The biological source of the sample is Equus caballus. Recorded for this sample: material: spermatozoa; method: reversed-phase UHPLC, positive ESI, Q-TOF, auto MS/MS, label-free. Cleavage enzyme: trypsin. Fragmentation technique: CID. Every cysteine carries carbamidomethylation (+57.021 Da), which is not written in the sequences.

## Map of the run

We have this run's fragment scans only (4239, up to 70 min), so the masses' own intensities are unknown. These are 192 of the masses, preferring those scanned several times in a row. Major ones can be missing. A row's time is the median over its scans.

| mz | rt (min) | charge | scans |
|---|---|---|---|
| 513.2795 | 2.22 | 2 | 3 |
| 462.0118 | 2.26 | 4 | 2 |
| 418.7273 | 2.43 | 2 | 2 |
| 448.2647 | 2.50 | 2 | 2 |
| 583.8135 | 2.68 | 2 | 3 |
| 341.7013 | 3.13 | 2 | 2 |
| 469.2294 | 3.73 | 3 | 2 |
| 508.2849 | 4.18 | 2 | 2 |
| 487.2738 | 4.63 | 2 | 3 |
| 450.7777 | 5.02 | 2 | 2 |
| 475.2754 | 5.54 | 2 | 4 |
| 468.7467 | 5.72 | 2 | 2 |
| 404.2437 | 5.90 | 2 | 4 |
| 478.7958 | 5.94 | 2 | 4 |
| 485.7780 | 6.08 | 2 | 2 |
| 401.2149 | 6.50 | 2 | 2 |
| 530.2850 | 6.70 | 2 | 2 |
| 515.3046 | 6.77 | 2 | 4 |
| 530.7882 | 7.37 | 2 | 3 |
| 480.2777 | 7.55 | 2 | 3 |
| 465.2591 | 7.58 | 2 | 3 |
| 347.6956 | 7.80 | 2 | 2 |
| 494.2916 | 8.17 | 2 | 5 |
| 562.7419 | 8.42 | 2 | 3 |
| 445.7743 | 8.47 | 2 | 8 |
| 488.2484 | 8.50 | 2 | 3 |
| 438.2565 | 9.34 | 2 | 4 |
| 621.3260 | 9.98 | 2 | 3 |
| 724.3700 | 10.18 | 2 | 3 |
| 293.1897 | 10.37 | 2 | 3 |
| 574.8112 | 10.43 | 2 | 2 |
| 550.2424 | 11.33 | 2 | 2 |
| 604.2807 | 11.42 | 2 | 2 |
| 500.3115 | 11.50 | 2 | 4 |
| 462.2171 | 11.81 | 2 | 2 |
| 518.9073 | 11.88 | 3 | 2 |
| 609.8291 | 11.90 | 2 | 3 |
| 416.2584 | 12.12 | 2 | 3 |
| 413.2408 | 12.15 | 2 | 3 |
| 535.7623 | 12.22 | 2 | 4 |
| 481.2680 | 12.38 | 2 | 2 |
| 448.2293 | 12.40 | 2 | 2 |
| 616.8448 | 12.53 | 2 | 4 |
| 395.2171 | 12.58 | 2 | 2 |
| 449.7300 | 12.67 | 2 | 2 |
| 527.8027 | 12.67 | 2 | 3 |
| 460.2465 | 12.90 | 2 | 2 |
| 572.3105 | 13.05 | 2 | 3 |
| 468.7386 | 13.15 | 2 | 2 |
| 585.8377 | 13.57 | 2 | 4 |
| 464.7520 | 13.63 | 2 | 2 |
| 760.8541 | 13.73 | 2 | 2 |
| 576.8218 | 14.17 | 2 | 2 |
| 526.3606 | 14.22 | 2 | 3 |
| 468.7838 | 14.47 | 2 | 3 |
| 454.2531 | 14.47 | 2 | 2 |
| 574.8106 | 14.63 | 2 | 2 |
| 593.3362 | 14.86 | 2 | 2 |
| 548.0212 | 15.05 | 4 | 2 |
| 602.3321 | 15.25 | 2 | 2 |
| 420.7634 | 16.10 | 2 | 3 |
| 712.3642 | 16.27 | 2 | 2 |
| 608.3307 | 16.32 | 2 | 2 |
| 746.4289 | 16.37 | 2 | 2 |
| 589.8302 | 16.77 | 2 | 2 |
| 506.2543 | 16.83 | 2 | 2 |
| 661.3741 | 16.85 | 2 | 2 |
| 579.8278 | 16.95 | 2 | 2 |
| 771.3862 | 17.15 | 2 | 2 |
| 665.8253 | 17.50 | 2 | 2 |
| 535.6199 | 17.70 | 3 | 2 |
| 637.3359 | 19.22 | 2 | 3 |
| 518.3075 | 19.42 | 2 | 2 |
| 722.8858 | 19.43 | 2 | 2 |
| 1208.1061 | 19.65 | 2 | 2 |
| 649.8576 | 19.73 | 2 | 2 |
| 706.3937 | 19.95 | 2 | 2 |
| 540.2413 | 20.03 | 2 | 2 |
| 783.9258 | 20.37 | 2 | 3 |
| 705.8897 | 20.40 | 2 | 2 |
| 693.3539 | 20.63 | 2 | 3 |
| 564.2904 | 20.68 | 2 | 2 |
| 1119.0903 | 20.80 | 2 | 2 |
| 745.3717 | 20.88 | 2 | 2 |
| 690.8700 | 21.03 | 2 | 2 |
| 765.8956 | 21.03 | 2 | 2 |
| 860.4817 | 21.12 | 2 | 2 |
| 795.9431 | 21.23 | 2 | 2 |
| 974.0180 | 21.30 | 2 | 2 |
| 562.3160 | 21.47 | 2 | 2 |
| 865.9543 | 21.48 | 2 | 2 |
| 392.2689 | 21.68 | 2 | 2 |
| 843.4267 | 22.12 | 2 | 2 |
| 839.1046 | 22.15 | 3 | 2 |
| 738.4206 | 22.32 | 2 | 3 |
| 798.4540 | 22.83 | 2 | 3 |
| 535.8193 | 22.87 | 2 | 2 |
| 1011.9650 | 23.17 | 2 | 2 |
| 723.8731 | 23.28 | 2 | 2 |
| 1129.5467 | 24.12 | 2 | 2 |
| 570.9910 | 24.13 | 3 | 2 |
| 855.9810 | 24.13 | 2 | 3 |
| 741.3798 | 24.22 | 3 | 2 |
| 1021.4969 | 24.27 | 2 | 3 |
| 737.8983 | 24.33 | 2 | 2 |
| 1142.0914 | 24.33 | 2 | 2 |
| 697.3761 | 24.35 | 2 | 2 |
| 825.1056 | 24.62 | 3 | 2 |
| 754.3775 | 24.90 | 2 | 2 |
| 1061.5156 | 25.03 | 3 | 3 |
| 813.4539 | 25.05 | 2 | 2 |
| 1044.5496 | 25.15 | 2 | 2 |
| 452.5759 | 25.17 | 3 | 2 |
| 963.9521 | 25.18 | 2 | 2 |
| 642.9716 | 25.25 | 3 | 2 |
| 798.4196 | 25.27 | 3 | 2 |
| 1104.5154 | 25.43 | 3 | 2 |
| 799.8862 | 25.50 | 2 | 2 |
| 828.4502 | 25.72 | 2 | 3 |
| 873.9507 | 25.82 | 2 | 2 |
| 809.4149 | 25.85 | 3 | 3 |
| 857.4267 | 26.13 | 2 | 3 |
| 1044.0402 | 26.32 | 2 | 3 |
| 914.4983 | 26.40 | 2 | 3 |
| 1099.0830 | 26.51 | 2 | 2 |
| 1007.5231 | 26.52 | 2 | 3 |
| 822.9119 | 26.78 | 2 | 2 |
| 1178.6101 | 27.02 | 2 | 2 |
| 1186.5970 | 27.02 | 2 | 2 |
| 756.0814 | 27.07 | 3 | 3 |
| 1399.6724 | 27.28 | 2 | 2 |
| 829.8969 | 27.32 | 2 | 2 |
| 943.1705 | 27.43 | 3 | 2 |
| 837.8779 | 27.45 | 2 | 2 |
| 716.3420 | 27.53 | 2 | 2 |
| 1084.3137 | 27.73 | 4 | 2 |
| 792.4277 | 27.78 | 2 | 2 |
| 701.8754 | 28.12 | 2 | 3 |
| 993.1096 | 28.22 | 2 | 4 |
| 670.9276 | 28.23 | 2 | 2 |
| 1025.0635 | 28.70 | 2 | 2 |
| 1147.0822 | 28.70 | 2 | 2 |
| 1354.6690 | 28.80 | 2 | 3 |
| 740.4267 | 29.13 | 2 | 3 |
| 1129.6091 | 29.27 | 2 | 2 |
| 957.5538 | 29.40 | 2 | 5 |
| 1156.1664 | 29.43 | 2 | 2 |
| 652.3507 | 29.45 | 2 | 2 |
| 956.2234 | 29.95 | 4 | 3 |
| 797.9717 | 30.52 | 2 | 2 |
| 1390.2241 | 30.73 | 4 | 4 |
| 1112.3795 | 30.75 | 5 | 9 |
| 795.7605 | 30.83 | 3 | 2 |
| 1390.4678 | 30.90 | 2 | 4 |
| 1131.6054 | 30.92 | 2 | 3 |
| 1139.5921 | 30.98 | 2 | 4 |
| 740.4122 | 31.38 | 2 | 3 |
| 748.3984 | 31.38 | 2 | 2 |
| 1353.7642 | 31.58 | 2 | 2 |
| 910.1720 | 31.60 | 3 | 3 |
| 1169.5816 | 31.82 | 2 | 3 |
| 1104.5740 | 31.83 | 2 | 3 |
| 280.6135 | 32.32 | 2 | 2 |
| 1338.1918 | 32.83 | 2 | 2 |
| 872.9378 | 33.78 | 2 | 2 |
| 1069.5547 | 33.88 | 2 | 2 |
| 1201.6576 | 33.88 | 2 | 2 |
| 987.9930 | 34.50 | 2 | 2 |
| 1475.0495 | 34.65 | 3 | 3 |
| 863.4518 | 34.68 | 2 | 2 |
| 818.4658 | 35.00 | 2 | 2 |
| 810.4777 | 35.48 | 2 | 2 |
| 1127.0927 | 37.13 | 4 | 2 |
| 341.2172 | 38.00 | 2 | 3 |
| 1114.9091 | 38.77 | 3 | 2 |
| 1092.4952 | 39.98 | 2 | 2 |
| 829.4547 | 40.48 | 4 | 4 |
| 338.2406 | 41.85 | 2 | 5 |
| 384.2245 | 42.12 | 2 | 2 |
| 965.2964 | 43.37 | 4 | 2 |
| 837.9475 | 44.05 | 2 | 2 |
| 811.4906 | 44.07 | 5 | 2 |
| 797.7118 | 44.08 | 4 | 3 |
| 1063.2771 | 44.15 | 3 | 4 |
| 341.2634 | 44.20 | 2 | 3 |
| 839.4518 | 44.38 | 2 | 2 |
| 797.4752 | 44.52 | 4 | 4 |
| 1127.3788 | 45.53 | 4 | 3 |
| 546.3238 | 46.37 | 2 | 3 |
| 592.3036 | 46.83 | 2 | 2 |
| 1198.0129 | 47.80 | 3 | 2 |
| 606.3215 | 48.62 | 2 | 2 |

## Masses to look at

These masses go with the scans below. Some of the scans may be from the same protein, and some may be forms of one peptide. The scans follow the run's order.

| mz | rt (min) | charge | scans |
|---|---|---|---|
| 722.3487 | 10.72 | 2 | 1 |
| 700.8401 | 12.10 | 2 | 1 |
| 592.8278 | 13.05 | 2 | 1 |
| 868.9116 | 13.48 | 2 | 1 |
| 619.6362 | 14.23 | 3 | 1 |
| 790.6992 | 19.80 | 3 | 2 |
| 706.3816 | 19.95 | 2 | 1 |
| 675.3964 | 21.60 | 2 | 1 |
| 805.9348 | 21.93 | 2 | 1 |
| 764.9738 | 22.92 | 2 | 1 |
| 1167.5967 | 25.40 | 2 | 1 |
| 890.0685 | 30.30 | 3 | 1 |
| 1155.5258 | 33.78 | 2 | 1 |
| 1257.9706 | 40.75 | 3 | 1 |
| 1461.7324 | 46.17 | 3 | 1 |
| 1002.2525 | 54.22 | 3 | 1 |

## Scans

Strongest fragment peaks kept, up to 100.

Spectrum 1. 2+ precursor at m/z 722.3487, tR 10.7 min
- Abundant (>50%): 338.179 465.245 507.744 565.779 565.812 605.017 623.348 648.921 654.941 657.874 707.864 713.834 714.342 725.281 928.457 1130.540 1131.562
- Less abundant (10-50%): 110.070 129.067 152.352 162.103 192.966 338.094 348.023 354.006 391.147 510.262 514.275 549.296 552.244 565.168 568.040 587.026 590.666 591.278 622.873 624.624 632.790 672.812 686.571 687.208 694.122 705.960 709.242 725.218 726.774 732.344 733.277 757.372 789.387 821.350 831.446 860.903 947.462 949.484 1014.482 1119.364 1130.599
Assignments: immonium H at 110.070, b2 at 129.067, y2 at 338.179, y4 at 510.262, y10++ at 565.779, y5 at 623.348, p-NH3++ at 713.834, b8-NH3 at 733.277, b9 at 821.350, y7 at 831.446, y8-H2O at 928.457, y10 at 1130.540
Sequence: AGANPSDHAITAYR
Confidence: probable

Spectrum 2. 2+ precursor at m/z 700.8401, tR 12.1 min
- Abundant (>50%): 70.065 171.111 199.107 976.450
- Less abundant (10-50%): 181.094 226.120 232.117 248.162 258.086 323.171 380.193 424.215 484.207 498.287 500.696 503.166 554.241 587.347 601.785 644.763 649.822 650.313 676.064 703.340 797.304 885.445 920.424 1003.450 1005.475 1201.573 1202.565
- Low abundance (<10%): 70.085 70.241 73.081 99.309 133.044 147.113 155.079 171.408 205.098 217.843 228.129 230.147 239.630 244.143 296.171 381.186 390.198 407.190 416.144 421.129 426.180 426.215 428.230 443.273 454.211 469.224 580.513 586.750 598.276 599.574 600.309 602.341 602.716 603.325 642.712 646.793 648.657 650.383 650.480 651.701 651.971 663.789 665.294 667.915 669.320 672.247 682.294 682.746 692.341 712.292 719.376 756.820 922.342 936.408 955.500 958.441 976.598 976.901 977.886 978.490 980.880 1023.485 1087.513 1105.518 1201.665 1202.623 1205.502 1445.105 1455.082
Assignments: no ion series assigned
Sequence: unidentified

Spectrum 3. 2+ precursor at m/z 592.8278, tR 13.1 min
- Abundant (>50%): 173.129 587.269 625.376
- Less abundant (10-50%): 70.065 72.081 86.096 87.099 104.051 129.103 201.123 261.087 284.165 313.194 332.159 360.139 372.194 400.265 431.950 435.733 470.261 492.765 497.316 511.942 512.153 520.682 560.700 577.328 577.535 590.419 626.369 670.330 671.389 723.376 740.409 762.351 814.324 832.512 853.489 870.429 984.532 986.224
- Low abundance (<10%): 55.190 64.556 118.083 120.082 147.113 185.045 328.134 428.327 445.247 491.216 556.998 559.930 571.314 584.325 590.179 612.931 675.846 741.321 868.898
Assignments: immonium P at 70.065, immonium L/I at 86.096, immonium M at 104.051, a2 at 173.129, b2 at 201.123, y5++ at 313.194, b3 at 332.159, y3 at 400.265, b4 at 445.247, y8++ at 492.765, y4 at 497.316, p-NH3++ at 584.325, y5 at 625.376, b6-H2O at 670.330, y6-NH3 at 723.376, y6 at 740.409, y7 at 853.489, y8 at 984.532
Sequence: SIMLDQPKPR
Confidence: confident

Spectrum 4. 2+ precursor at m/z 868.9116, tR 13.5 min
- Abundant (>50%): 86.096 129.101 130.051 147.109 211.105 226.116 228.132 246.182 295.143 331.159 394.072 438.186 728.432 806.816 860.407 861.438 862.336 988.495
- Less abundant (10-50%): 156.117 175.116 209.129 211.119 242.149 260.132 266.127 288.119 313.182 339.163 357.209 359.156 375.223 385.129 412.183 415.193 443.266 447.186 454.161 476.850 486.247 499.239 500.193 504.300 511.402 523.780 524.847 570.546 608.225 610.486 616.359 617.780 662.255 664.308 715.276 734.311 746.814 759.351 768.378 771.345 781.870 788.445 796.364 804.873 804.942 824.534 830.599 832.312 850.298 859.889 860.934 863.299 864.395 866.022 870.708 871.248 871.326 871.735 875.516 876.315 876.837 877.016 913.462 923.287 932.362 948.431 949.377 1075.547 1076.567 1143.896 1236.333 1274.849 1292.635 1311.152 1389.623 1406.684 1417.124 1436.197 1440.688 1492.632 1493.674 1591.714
Assignments: immonium L/I at 86.096, y1-H2O at 129.101, y1 at 147.109, b2-H2O at 226.116, y2 at 246.182, int SEA at 288.119, int ALQ at 313.182, b3 at 331.159, y3-H2O at 357.209, y3 at 375.223, y4-NH3 at 486.247, y5 at 616.359, b12++ at 617.780, b6 at 662.255, b7-H2O at 715.276, y7 at 788.445, p-H2O++ at 859.889, p-NH3++ at 860.407, b8 at 862.336, b9-NH3 at 932.362, b9 at 949.377, y10 at 1075.547, y13-NH3 at 1389.623, y13 at 1406.684, y14 at 1493.674
Sequence: DKSDSEAESTALQEVK
Confidence: confident

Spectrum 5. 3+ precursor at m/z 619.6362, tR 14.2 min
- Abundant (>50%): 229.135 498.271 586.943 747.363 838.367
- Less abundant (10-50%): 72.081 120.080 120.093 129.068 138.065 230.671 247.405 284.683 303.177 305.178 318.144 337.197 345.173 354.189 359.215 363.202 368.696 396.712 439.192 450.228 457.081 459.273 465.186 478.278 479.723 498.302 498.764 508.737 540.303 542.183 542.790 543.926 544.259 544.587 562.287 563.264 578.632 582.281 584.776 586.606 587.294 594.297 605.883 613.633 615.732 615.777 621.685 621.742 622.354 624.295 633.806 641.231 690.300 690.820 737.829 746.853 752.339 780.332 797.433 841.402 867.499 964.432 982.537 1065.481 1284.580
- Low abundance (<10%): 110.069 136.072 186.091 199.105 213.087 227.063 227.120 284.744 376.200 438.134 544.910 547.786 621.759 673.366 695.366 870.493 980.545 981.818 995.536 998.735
Assignments: immonium V at 72.081, immonium H at 110.069, immonium F at 120.080, y2 at 303.177, y5++ at 345.173, y3 at 459.273, b5 at 478.278, y8++ at 508.737, y13+++ at 543.926, y13+++ iso1 at 544.259, y9++ at 582.281, b11++ at 584.776, y15+++ at 586.606, p-H2O+++ at 613.633, y10-NH3++ at 624.295, y11++ at 690.300, b13-H2O++ at 690.820, y12++ at 746.853
Sequence: VGAHLDTFPTEDDRQR
Confidence: probable

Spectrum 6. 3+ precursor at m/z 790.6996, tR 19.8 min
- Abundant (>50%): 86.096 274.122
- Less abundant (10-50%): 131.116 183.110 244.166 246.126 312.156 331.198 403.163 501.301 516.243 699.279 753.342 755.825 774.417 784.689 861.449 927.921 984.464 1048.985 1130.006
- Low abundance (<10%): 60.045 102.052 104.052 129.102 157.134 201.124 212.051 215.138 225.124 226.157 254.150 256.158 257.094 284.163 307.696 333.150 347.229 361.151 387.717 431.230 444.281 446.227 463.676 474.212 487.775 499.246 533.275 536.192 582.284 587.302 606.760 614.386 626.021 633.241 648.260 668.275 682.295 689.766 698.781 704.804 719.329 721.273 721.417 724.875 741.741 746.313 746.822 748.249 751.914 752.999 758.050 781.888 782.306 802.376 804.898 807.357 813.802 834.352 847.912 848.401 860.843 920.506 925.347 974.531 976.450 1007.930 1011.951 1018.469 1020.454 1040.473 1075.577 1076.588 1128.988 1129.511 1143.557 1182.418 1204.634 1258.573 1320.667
Assignments: immonium S at 60.045, immonium L/I at 86.096, y1-H2O at 129.102, int LS at 201.124, int TL at 215.138, y2-H2O at 226.157, y2 at 244.166, a2 at 246.126, b2 at 274.122, y6++ at 307.696, y3 at 331.198, int LCS at 361.151, y7++ at 387.717, b3 at 403.163, y8++ at 431.230, y4 at 444.281, y9++ at 487.775, y5 at 501.301, b4 at 516.243, int CSCK at 536.192, y6 at 614.386, b10++ at 648.260, b11-H2O++ at 689.766, b11++ at 698.781, b12-H2O++ at 746.313, y19+++ at 752.999, y7 at 774.417, p-H2O+++ at 784.689, y15++ at 847.912, y8 at 861.449, y16++ at 927.921, y9 at 974.531, y17++ at 984.464, b17-NH3++ at 1011.951, b17++ at 1020.454, y18-NH3++ at 1040.473, y18++ at 1048.985, y10 at 1075.577, y19++ at 1128.988, y11 at 1204.634
Sequence: ICELCSCKDETLSCIGLSPK
Confidence: confident

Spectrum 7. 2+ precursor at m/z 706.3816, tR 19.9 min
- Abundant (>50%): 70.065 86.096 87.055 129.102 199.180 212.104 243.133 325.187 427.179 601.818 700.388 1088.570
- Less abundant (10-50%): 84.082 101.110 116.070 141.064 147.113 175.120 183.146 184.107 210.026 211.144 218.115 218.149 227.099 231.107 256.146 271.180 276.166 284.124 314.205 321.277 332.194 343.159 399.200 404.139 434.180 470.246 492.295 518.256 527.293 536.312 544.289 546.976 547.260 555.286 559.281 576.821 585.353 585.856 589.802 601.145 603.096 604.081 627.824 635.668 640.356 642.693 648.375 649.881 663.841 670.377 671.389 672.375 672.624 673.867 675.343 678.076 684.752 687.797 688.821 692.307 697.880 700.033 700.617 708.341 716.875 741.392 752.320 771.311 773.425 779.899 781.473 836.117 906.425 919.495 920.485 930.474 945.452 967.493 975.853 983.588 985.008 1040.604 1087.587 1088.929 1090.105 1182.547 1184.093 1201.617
Assignments: immonium P at 70.065, immonium K-NH3 at 84.082, immonium L/I at 86.096, immonium N at 87.055, y1-H2O at 129.102, y1 at 147.113, a2 at 183.146, b2 at 211.144, y2 at 218.149, b3 at 325.187, y3 at 332.194, y10++ at 544.289, b6 at 640.356, p-NH3++ at 697.880, b7 at 741.392, y8 at 919.495, b9 at 967.493, y10 at 1087.587, y11 at 1201.617
Sequence: LPNPAFTPEINAK
Confidence: confident

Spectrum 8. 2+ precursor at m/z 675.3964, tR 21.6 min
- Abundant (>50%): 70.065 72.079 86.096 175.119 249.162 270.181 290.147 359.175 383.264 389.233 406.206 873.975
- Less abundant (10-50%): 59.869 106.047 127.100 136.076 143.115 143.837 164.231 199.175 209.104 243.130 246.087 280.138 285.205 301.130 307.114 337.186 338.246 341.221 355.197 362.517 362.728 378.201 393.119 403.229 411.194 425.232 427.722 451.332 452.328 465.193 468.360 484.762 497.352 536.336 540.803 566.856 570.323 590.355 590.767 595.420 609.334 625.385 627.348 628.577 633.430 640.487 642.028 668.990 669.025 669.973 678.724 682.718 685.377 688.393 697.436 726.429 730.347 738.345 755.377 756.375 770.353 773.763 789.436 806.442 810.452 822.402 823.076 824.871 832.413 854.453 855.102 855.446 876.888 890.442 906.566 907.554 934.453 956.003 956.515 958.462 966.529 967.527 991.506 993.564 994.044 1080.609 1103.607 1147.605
Assignments: immonium V at 72.079, immonium L/I at 86.096, y1 at 175.119, b3 at 270.181, y2 at 290.147, y6++ at 378.201, b4 at 383.264, y3 at 403.229, y7++ at 427.722, y9++ at 540.803, y10++ at 590.355, b6 at 595.420, y6-NH3 at 738.345, y6 at 755.377, y7 at 854.453, y8 at 967.527, y9 at 1080.609
Sequence: GLVLLVQSHLDR
Confidence: confident

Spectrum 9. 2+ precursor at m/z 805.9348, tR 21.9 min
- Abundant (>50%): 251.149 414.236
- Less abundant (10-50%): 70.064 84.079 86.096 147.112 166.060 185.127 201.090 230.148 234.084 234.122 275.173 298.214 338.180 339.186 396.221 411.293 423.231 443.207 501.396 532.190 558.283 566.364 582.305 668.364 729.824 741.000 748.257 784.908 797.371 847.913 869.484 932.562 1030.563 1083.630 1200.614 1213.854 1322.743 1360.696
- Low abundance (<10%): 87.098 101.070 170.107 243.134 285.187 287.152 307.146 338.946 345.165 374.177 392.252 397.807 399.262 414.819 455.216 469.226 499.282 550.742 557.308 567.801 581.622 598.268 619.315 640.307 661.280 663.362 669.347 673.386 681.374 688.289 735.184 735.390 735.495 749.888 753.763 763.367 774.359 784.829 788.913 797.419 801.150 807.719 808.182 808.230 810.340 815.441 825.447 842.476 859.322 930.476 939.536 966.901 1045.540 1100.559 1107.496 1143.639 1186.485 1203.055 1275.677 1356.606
Assignments: immonium K-NH3 at 84.079, immonium L/I at 86.096, immonium L/I iso1 at 87.098, immonium Q at 101.070, y1 at 147.112, b2 at 251.149, y2 at 275.173, b3 at 338.180, b4 at 469.226, b5 at 582.305, b11++ at 619.315, b6-H2O at 663.362, b6 at 681.374, p-NH3++ at 797.419, y8 at 930.476, y12 at 1360.696
Sequence: LHSMIVDLDNVVQK
Confidence: confident

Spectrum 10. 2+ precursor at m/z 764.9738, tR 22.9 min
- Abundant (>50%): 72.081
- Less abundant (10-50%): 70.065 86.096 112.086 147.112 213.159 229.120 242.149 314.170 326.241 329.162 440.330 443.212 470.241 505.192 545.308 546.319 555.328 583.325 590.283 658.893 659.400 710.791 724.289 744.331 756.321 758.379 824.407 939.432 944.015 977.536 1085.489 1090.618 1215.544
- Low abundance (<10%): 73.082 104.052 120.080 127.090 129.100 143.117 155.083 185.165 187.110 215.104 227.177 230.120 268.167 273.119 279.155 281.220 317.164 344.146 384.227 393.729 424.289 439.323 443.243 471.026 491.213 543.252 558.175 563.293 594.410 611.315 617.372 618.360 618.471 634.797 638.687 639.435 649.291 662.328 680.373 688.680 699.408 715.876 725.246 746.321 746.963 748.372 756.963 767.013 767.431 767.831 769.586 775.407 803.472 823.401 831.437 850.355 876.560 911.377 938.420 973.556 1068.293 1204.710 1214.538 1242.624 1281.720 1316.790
Assignments: immonium V at 72.081, immonium L/I at 86.096, immonium R-NH3 at 112.086, y1-H2O at 129.100, y1 at 147.112, a2 at 185.165, b2 at 213.159, b3 at 326.241, y7-NH3++ at 393.729, b4 at 439.323, y5 at 617.372, b6 at 639.435, y12++ at 658.893, y6-NH3 at 699.408, y7 at 803.472, y9 at 977.536, y10 at 1090.618, y12 at 1316.790
Sequence: LVLLLSSSVNSLRK
Confidence: confident

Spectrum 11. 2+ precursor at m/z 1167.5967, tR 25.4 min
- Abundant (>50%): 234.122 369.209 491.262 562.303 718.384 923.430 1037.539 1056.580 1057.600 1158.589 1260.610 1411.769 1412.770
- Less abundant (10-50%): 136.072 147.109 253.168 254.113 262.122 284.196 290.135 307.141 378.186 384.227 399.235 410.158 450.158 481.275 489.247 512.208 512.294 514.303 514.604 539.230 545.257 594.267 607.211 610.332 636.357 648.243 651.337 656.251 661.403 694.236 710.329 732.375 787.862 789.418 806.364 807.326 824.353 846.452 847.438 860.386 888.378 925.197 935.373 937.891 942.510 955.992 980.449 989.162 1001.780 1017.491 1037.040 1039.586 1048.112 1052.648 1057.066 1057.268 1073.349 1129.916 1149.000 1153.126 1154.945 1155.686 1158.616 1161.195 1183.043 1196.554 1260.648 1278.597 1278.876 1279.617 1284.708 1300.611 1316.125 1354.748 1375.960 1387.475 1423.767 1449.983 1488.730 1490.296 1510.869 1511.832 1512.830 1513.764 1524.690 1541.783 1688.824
Assignments: a2 at 234.122, b2 at 262.122, int VAL at 284.196, y2 at 307.141, y3 at 378.186, y4 at 491.262, b5 at 539.230, y5 at 562.303, b7-NH3 at 694.236, y7 at 718.384, y8 at 789.418, b8-NH3 at 807.326, b8 at 824.353, y9 at 846.452, b9 at 923.430, y10-NH3 at 942.510, b10 at 980.449, y22++ at 1037.040, y22++ iso1 at 1037.539, y11 at 1056.580, p-H2O++ at 1158.589, b13-H2O at 1260.610, b13 at 1278.597, y14 at 1354.748, y15 at 1411.769, y15 iso1 at 1412.770, b15 at 1488.730, y16 at 1510.869
Sequence: NFYGGN[+0.9840]GIVGAQVPLGAGVALACK
Confidence: probable

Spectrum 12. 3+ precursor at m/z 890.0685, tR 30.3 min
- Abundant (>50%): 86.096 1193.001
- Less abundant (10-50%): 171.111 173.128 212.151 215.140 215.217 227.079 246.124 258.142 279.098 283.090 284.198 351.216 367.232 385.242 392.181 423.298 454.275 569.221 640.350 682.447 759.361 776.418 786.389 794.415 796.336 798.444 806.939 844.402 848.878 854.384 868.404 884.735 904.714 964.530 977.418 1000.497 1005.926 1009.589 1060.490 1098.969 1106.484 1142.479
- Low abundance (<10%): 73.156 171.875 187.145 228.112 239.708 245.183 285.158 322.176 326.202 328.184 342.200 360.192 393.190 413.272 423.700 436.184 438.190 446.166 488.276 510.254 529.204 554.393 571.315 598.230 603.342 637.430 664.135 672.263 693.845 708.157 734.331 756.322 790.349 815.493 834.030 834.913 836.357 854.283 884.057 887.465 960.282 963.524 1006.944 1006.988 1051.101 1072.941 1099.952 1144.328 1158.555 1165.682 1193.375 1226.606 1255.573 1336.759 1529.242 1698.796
Assignments: immonium L/I at 86.096, b2 at 171.111, b3 at 284.198, b4-H2O at 367.232, b4 at 385.242, int WNH at 438.190, int SWGD at 446.166, b5-H2O at 454.275, y4 at 488.276, b6-H2O at 640.350, y13++ at 854.384, p-H2O+++ at 884.057, y15++ at 977.418, y16++ at 1005.926, y17++ at 1098.969, y18++ at 1142.479, y19++ at 1193.001
Sequence: GLITSWGDMEIMWNHMYDNNLK
Confidence: probable

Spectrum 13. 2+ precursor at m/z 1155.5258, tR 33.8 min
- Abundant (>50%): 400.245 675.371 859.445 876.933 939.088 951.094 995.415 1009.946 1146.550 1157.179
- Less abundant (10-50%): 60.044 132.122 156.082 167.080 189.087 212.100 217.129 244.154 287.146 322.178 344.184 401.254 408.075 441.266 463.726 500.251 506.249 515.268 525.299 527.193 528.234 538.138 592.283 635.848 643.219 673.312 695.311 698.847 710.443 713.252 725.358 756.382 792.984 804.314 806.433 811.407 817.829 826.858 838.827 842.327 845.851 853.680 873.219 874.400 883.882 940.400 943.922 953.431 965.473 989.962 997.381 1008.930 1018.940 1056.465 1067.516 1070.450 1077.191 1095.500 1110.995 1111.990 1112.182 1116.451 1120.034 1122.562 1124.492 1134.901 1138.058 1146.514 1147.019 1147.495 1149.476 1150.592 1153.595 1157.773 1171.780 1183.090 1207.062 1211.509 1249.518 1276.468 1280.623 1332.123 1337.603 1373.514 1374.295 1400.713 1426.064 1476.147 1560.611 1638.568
Assignments: no ion series assigned
Sequence: unidentified

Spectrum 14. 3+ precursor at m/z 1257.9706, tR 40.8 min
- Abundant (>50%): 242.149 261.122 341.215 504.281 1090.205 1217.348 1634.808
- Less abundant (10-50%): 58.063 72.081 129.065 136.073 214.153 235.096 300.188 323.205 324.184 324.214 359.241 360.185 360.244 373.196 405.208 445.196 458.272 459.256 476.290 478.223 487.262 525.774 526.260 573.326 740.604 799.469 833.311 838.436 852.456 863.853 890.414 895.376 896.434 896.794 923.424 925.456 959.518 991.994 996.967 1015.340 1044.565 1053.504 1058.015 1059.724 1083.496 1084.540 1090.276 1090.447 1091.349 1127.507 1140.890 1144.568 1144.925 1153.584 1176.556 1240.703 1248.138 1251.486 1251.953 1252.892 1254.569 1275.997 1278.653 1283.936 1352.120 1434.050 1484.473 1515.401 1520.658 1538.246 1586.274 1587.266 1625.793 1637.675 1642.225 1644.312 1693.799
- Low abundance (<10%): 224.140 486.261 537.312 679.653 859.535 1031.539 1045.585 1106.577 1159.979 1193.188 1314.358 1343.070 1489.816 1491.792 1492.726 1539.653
Assignments: immonium V at 72.081, immonium Y at 136.073, a2 at 214.153, b2-H2O at 224.140, b2 at 242.149, int LSV at 300.188, b3-H2O at 323.205, b3-NH3 at 324.184, b3 at 341.215, y3 at 359.241, int PPPGE at 478.223, b4-H2O at 486.261, b4-NH3 at 487.262, b4 at 504.281, b8 at 852.456, y9 at 959.518, y20++ at 1083.496, p-H2O+++ at 1251.953, y12 at 1278.653, y15 at 1491.792, y31++ at 1586.274, y32-H2O++ at 1625.793, y32++ at 1634.808
Sequence: QIVYPPPGEGALLLASYTWSDAAATFAGLSVEDALR + a sodium ion in place of a proton (+21.982 Da) (site open)
Confidence: possible

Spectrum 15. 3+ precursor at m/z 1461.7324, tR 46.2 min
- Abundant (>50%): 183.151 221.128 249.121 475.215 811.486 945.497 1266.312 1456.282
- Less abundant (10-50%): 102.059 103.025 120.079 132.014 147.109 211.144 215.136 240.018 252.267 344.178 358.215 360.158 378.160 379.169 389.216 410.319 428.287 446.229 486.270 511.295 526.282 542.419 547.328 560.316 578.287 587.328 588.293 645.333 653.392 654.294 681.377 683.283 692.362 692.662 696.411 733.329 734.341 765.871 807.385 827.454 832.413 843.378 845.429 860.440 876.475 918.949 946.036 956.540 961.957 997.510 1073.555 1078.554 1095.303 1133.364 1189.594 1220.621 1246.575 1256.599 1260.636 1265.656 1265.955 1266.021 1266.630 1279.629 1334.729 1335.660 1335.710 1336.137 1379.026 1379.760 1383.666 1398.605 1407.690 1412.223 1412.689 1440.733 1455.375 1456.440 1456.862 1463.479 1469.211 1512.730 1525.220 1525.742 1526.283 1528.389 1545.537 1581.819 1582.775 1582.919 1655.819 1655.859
Assignments: immonium F at 120.079, y1 at 147.109, a2 at 221.128, b2 at 249.121, int LTE at 344.178, b3-H2O at 360.158, b3 at 378.160, int FLQ at 389.216, b4 at 475.215, int PFLQ at 486.270, b5 at 588.293, y12++ at 765.871, y13-H2O++ at 807.385, b7 at 832.413, y7 at 860.440, b8 at 945.497, y16++ at 961.957, y8 at 997.510, b9 at 1073.555, b10 at 1220.621, y11 at 1383.666, y26++ at 1525.742, y28++ at 1655.819
Sequence: TFEPLPFLQFINLGCNLLTELSFGTFQ[+0.9840]AWHGMQFLHK
Confidence: unlikely
Next best: TFEPLPFLQFINLGCNLLTELSFGTFQAWHGMQFLHK with an M+1 precursor, unlikely; TFEPLPFLQFINLGCN[+0.9840]LLTELSFGTFQAWHGMQFLHK, unlikely; TFEPLPFLQFIN[+0.9840]LGCNLLTELSFGTFQAWHGMQFLHK, unlikely

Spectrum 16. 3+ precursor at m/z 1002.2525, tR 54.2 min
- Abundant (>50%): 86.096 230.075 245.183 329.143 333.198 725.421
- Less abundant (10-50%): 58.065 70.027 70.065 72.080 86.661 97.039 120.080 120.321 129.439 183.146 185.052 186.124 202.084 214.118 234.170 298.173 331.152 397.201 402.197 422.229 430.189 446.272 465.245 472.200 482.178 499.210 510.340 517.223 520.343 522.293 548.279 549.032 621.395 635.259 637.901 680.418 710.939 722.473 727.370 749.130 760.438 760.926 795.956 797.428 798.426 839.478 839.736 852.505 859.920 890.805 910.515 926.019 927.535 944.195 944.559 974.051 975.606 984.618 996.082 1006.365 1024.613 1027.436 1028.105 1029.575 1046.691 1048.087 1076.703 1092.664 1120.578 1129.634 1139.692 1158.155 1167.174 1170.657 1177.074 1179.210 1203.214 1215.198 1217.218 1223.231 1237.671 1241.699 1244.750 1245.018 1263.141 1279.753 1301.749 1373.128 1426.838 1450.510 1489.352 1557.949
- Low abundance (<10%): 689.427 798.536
Assignments: immonium P at 70.065, immonium V at 72.080, immonium L/I at 86.096, immonium F at 120.080, a2 at 202.084, b2 at 230.075, y2 at 245.183, int SPL at 298.173, b3 at 329.143, a4 at 402.197, b4 at 430.189, int FLGK at 446.272, int FIGF at 465.245, b5-H2O at 499.210, b5 at 517.223, y4 at 520.343, int PLPSLL at 621.395, b11-NH3 at 1120.578, y21++ at 1139.692, y23++ at 1244.750, y24-NH3++ at 1279.753, y11 at 1301.749
Sequence: DNVTSPLPSLLVVIAAIFIGFFLGKFIL
Confidence: probable

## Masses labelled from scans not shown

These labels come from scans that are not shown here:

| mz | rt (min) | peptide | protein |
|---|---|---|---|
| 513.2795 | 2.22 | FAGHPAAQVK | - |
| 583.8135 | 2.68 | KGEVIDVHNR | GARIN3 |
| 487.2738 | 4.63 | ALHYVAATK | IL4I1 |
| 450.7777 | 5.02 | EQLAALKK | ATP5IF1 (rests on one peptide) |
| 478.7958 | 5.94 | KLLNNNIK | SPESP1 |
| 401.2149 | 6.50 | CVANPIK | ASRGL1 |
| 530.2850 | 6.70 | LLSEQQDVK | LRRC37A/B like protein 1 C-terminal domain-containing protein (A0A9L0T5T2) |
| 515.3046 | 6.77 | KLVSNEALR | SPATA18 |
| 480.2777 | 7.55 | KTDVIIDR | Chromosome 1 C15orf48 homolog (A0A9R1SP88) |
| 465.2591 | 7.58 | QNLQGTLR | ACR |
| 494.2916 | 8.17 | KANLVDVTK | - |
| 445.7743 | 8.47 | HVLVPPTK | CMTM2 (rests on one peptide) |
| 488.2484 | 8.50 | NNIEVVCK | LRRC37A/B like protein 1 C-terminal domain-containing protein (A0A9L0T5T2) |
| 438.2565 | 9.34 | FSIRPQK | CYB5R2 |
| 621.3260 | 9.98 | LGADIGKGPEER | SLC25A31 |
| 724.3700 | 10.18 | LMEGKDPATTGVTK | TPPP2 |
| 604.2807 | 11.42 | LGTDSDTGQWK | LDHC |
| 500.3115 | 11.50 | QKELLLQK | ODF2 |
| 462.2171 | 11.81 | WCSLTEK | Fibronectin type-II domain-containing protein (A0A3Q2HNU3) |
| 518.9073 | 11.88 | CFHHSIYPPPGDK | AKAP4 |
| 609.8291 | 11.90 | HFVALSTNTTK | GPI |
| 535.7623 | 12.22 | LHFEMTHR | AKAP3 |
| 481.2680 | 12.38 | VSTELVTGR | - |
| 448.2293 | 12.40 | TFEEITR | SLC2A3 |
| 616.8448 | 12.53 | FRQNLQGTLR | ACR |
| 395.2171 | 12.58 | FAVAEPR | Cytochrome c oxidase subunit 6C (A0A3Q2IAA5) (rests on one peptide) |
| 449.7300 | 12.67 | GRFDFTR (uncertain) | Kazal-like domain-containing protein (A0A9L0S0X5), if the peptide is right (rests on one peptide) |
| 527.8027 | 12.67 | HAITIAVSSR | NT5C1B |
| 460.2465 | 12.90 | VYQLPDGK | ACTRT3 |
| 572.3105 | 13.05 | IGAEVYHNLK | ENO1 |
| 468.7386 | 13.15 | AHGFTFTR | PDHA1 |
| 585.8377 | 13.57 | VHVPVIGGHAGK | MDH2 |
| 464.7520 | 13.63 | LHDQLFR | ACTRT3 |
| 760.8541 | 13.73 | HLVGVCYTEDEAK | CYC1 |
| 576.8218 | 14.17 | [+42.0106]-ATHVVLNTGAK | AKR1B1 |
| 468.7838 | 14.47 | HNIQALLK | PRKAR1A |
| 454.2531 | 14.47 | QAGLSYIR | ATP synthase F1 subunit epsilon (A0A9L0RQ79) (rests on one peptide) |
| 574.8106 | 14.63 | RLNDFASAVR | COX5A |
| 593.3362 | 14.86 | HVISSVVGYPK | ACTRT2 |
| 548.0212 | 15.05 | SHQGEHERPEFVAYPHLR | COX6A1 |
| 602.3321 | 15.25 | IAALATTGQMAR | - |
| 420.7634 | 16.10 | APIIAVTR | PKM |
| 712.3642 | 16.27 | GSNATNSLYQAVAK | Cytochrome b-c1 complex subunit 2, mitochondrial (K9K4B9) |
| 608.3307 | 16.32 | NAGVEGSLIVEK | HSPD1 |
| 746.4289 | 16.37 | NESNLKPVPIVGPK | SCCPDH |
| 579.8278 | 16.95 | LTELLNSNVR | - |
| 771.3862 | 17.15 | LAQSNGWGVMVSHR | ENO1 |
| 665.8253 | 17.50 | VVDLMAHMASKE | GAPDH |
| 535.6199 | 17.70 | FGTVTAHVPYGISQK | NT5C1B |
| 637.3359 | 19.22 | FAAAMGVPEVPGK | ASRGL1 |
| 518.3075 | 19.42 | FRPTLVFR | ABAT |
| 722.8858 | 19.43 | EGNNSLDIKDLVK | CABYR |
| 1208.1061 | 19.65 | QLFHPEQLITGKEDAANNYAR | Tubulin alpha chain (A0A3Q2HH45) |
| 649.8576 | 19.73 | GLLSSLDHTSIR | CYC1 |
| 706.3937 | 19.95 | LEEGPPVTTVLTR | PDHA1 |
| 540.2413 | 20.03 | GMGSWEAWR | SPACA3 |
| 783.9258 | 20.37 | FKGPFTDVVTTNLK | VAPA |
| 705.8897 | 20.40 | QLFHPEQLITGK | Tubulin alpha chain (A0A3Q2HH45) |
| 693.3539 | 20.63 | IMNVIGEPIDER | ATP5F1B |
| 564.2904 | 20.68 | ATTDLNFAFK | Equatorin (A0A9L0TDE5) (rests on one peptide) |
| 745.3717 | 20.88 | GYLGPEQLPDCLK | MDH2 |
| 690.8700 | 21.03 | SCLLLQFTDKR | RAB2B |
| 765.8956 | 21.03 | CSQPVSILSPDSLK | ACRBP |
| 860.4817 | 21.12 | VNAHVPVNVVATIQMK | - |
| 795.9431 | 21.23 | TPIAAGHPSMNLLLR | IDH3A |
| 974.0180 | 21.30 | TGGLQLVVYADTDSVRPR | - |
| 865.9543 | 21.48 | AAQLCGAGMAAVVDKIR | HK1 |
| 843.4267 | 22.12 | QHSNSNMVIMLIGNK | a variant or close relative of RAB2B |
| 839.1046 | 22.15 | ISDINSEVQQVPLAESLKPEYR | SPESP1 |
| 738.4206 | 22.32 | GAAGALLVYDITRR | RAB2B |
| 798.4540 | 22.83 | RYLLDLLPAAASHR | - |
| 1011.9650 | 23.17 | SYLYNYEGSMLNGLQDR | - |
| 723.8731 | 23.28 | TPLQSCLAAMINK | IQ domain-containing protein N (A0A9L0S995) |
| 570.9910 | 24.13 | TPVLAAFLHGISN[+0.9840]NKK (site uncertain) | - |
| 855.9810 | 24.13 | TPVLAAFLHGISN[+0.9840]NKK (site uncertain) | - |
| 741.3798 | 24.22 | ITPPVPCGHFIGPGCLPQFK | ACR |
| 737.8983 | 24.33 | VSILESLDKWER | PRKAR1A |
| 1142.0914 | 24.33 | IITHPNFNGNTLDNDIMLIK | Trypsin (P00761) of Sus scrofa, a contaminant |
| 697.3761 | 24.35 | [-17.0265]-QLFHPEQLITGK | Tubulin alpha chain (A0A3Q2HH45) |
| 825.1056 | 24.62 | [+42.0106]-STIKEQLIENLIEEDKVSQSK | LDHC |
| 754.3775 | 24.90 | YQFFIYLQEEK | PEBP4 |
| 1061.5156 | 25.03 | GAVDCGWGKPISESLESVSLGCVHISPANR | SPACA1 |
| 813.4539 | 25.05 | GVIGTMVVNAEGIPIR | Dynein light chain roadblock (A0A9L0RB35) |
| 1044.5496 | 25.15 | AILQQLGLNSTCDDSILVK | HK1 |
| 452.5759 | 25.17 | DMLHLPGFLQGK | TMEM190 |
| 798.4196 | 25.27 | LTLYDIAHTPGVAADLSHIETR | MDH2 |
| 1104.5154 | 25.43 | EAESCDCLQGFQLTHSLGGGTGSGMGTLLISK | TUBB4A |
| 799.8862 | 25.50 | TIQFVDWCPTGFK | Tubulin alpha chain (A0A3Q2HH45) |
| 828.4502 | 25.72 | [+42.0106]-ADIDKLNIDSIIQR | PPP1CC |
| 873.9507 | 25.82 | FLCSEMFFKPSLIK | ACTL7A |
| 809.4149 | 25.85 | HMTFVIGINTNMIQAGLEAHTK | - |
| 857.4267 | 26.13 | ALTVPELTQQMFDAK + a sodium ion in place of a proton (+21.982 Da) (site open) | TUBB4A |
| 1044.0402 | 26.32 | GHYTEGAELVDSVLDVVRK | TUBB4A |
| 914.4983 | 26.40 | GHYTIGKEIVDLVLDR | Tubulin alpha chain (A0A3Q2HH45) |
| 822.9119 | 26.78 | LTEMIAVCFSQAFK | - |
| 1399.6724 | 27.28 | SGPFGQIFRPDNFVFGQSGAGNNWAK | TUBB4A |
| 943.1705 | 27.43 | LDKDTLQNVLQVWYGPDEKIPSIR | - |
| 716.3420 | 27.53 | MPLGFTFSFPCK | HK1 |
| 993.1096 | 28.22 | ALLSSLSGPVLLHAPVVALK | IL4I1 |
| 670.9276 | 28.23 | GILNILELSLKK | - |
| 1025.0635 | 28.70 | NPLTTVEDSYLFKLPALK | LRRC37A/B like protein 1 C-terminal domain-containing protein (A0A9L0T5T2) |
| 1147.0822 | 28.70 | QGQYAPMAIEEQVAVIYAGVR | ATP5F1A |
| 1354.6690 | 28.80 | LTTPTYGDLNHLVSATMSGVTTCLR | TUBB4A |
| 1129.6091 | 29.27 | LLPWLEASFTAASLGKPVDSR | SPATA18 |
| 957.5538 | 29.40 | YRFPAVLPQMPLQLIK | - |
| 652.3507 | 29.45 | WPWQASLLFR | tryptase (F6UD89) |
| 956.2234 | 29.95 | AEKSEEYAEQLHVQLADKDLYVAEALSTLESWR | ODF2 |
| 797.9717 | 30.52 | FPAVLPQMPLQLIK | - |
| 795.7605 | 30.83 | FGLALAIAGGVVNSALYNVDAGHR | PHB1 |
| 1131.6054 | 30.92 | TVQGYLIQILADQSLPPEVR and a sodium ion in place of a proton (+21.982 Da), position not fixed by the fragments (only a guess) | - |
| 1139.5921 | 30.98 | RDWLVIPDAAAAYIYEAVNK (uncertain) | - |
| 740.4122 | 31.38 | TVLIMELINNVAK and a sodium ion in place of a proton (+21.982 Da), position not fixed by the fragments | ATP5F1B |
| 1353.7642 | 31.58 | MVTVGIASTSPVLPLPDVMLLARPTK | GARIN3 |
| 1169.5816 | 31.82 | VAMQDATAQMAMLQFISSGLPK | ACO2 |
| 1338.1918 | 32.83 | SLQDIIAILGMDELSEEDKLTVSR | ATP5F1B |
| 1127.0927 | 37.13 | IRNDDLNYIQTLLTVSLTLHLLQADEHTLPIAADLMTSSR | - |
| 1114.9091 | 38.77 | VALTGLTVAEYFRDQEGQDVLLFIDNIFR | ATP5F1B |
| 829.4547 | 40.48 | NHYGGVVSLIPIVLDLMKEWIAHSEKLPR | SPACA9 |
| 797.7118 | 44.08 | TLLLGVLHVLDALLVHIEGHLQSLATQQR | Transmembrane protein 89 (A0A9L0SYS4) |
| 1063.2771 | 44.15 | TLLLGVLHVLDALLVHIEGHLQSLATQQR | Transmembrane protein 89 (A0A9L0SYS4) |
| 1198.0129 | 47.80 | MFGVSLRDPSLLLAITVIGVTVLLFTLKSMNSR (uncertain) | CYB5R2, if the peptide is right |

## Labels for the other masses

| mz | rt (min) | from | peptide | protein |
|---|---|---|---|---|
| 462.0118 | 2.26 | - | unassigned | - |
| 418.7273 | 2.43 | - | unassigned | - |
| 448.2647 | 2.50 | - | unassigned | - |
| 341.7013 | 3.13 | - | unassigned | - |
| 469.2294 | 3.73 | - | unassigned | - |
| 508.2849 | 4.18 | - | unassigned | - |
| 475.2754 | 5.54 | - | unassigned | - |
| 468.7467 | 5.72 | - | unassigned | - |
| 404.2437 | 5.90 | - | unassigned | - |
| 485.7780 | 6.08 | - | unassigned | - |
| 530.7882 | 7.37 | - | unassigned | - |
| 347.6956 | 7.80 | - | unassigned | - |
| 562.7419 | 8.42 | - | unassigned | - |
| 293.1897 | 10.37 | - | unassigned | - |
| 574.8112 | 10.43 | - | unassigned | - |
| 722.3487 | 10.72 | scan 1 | AGANPSDHAITAYR | PDHA2 |
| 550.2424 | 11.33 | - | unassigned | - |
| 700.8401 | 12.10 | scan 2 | unassigned | - |
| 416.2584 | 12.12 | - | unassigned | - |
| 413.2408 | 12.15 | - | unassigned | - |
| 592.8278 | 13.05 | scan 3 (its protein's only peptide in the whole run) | SIMLDQPKPR | CFAP161 (rests on one peptide) |
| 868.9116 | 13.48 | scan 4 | DKSDSEAESTALQEVK | Cylicin N-terminal domain-containing protein (A0A3Q2IFN4) |
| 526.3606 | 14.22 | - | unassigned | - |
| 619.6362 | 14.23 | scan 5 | VGAHLDTFPTEDDRQR | CFAP77 |
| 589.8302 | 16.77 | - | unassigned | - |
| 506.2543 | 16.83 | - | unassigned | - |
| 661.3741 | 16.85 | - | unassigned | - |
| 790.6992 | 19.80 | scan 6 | ICELCSCKDETLSCIGLSPK | LRRC37A/B like protein 1 C-terminal domain-containing protein (A0A9L0T5T2) |
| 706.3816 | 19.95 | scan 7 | LPNPAFTPEINAK | DNAH8 |
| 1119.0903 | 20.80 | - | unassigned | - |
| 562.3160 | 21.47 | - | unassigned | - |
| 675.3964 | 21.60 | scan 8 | GLVLLVQSHLDR | Spermatogenesis-associated protein 31E1-like (A0A5F5PHU1) |
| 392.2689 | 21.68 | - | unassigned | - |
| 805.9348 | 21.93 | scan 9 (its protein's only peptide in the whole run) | LHSMIVDLDNVVQK | IMMT (rests on one peptide) |
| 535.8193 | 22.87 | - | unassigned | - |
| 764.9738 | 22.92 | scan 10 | LVLLLSSSVNSLRK | DNAH8 |
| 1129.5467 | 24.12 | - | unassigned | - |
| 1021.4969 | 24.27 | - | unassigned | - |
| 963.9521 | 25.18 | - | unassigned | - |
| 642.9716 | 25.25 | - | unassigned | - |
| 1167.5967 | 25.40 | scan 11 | NFYGGN[+0.9840]GIVGAQVPLGAGVALACK | PDHA2 |
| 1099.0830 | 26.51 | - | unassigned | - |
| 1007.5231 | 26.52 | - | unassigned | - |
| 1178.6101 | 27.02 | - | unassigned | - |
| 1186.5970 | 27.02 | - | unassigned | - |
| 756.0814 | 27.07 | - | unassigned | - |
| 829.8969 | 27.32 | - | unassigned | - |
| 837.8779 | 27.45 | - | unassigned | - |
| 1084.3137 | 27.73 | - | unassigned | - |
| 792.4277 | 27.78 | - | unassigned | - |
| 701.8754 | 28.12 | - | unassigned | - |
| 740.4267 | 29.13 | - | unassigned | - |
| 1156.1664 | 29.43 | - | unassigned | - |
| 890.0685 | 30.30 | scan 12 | GLITSWGDMEIMWNHMYDNNLK | ACTRT3 |
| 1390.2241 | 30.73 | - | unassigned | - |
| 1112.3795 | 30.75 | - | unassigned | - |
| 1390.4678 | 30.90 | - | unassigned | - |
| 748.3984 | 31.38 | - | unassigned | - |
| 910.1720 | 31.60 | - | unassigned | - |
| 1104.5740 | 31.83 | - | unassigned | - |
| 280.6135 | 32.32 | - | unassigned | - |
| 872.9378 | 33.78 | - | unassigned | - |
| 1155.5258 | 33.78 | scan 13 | unassigned | - |
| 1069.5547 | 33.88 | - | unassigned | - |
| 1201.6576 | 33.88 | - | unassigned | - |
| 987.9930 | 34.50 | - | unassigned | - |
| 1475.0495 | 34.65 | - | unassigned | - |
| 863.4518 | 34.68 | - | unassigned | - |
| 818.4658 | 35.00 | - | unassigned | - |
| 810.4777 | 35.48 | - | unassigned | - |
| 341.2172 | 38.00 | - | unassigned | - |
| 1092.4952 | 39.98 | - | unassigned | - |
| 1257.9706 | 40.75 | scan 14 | QIVYPPPGEGALLLASYTWSDAAATFAGLSVEDALR, carrying a sodium ion in place of a proton (+21.982 Da) at an undetermined site (only a guess) | IL4I1, if the peptide is right |
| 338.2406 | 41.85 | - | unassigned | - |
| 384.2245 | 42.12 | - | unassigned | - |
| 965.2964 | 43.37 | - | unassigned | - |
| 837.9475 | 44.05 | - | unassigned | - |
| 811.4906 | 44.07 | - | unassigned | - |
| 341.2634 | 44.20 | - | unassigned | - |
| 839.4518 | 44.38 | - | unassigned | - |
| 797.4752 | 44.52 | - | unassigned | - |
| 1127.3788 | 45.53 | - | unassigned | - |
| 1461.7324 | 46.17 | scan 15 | TFEPLPFLQFINLGCNLLTELSFGTFQ[+0.9840]AWHGMQFLHK (modification uncertain) | LRRC37A/B like protein 1 C-terminal domain-containing protein (A0A9L0T5T2) |
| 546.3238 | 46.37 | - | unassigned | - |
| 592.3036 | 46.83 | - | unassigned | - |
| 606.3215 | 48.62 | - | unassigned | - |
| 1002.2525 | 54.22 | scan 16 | DNVTSPLPSLLVVIAAIFIGFFLGKFIL | VAPA |

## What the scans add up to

- Scans 1 and 11: 2 peptides of Pyruvate dehydrogenase E1 component subunit alpha (PDHA2, A0A5F5PZG6). These scans cover residues 155-168 and 208-231 of its 439 residues.
- Scans 6 and 15: 2 peptides of LRRC37A/B like protein 1 C-terminal domain-containing protein (LOC100063851, A0A9L0T5T2). These scans cover residues 1082-1101 and 1184-1220 of its 2060 residues.
- Scans 7 and 10: 2 peptides of Dynein axonemal heavy chain 8 (DNAH8, F6XL90). These scans cover residues 1217-1230 and 3795-3807 of its 4722 residues.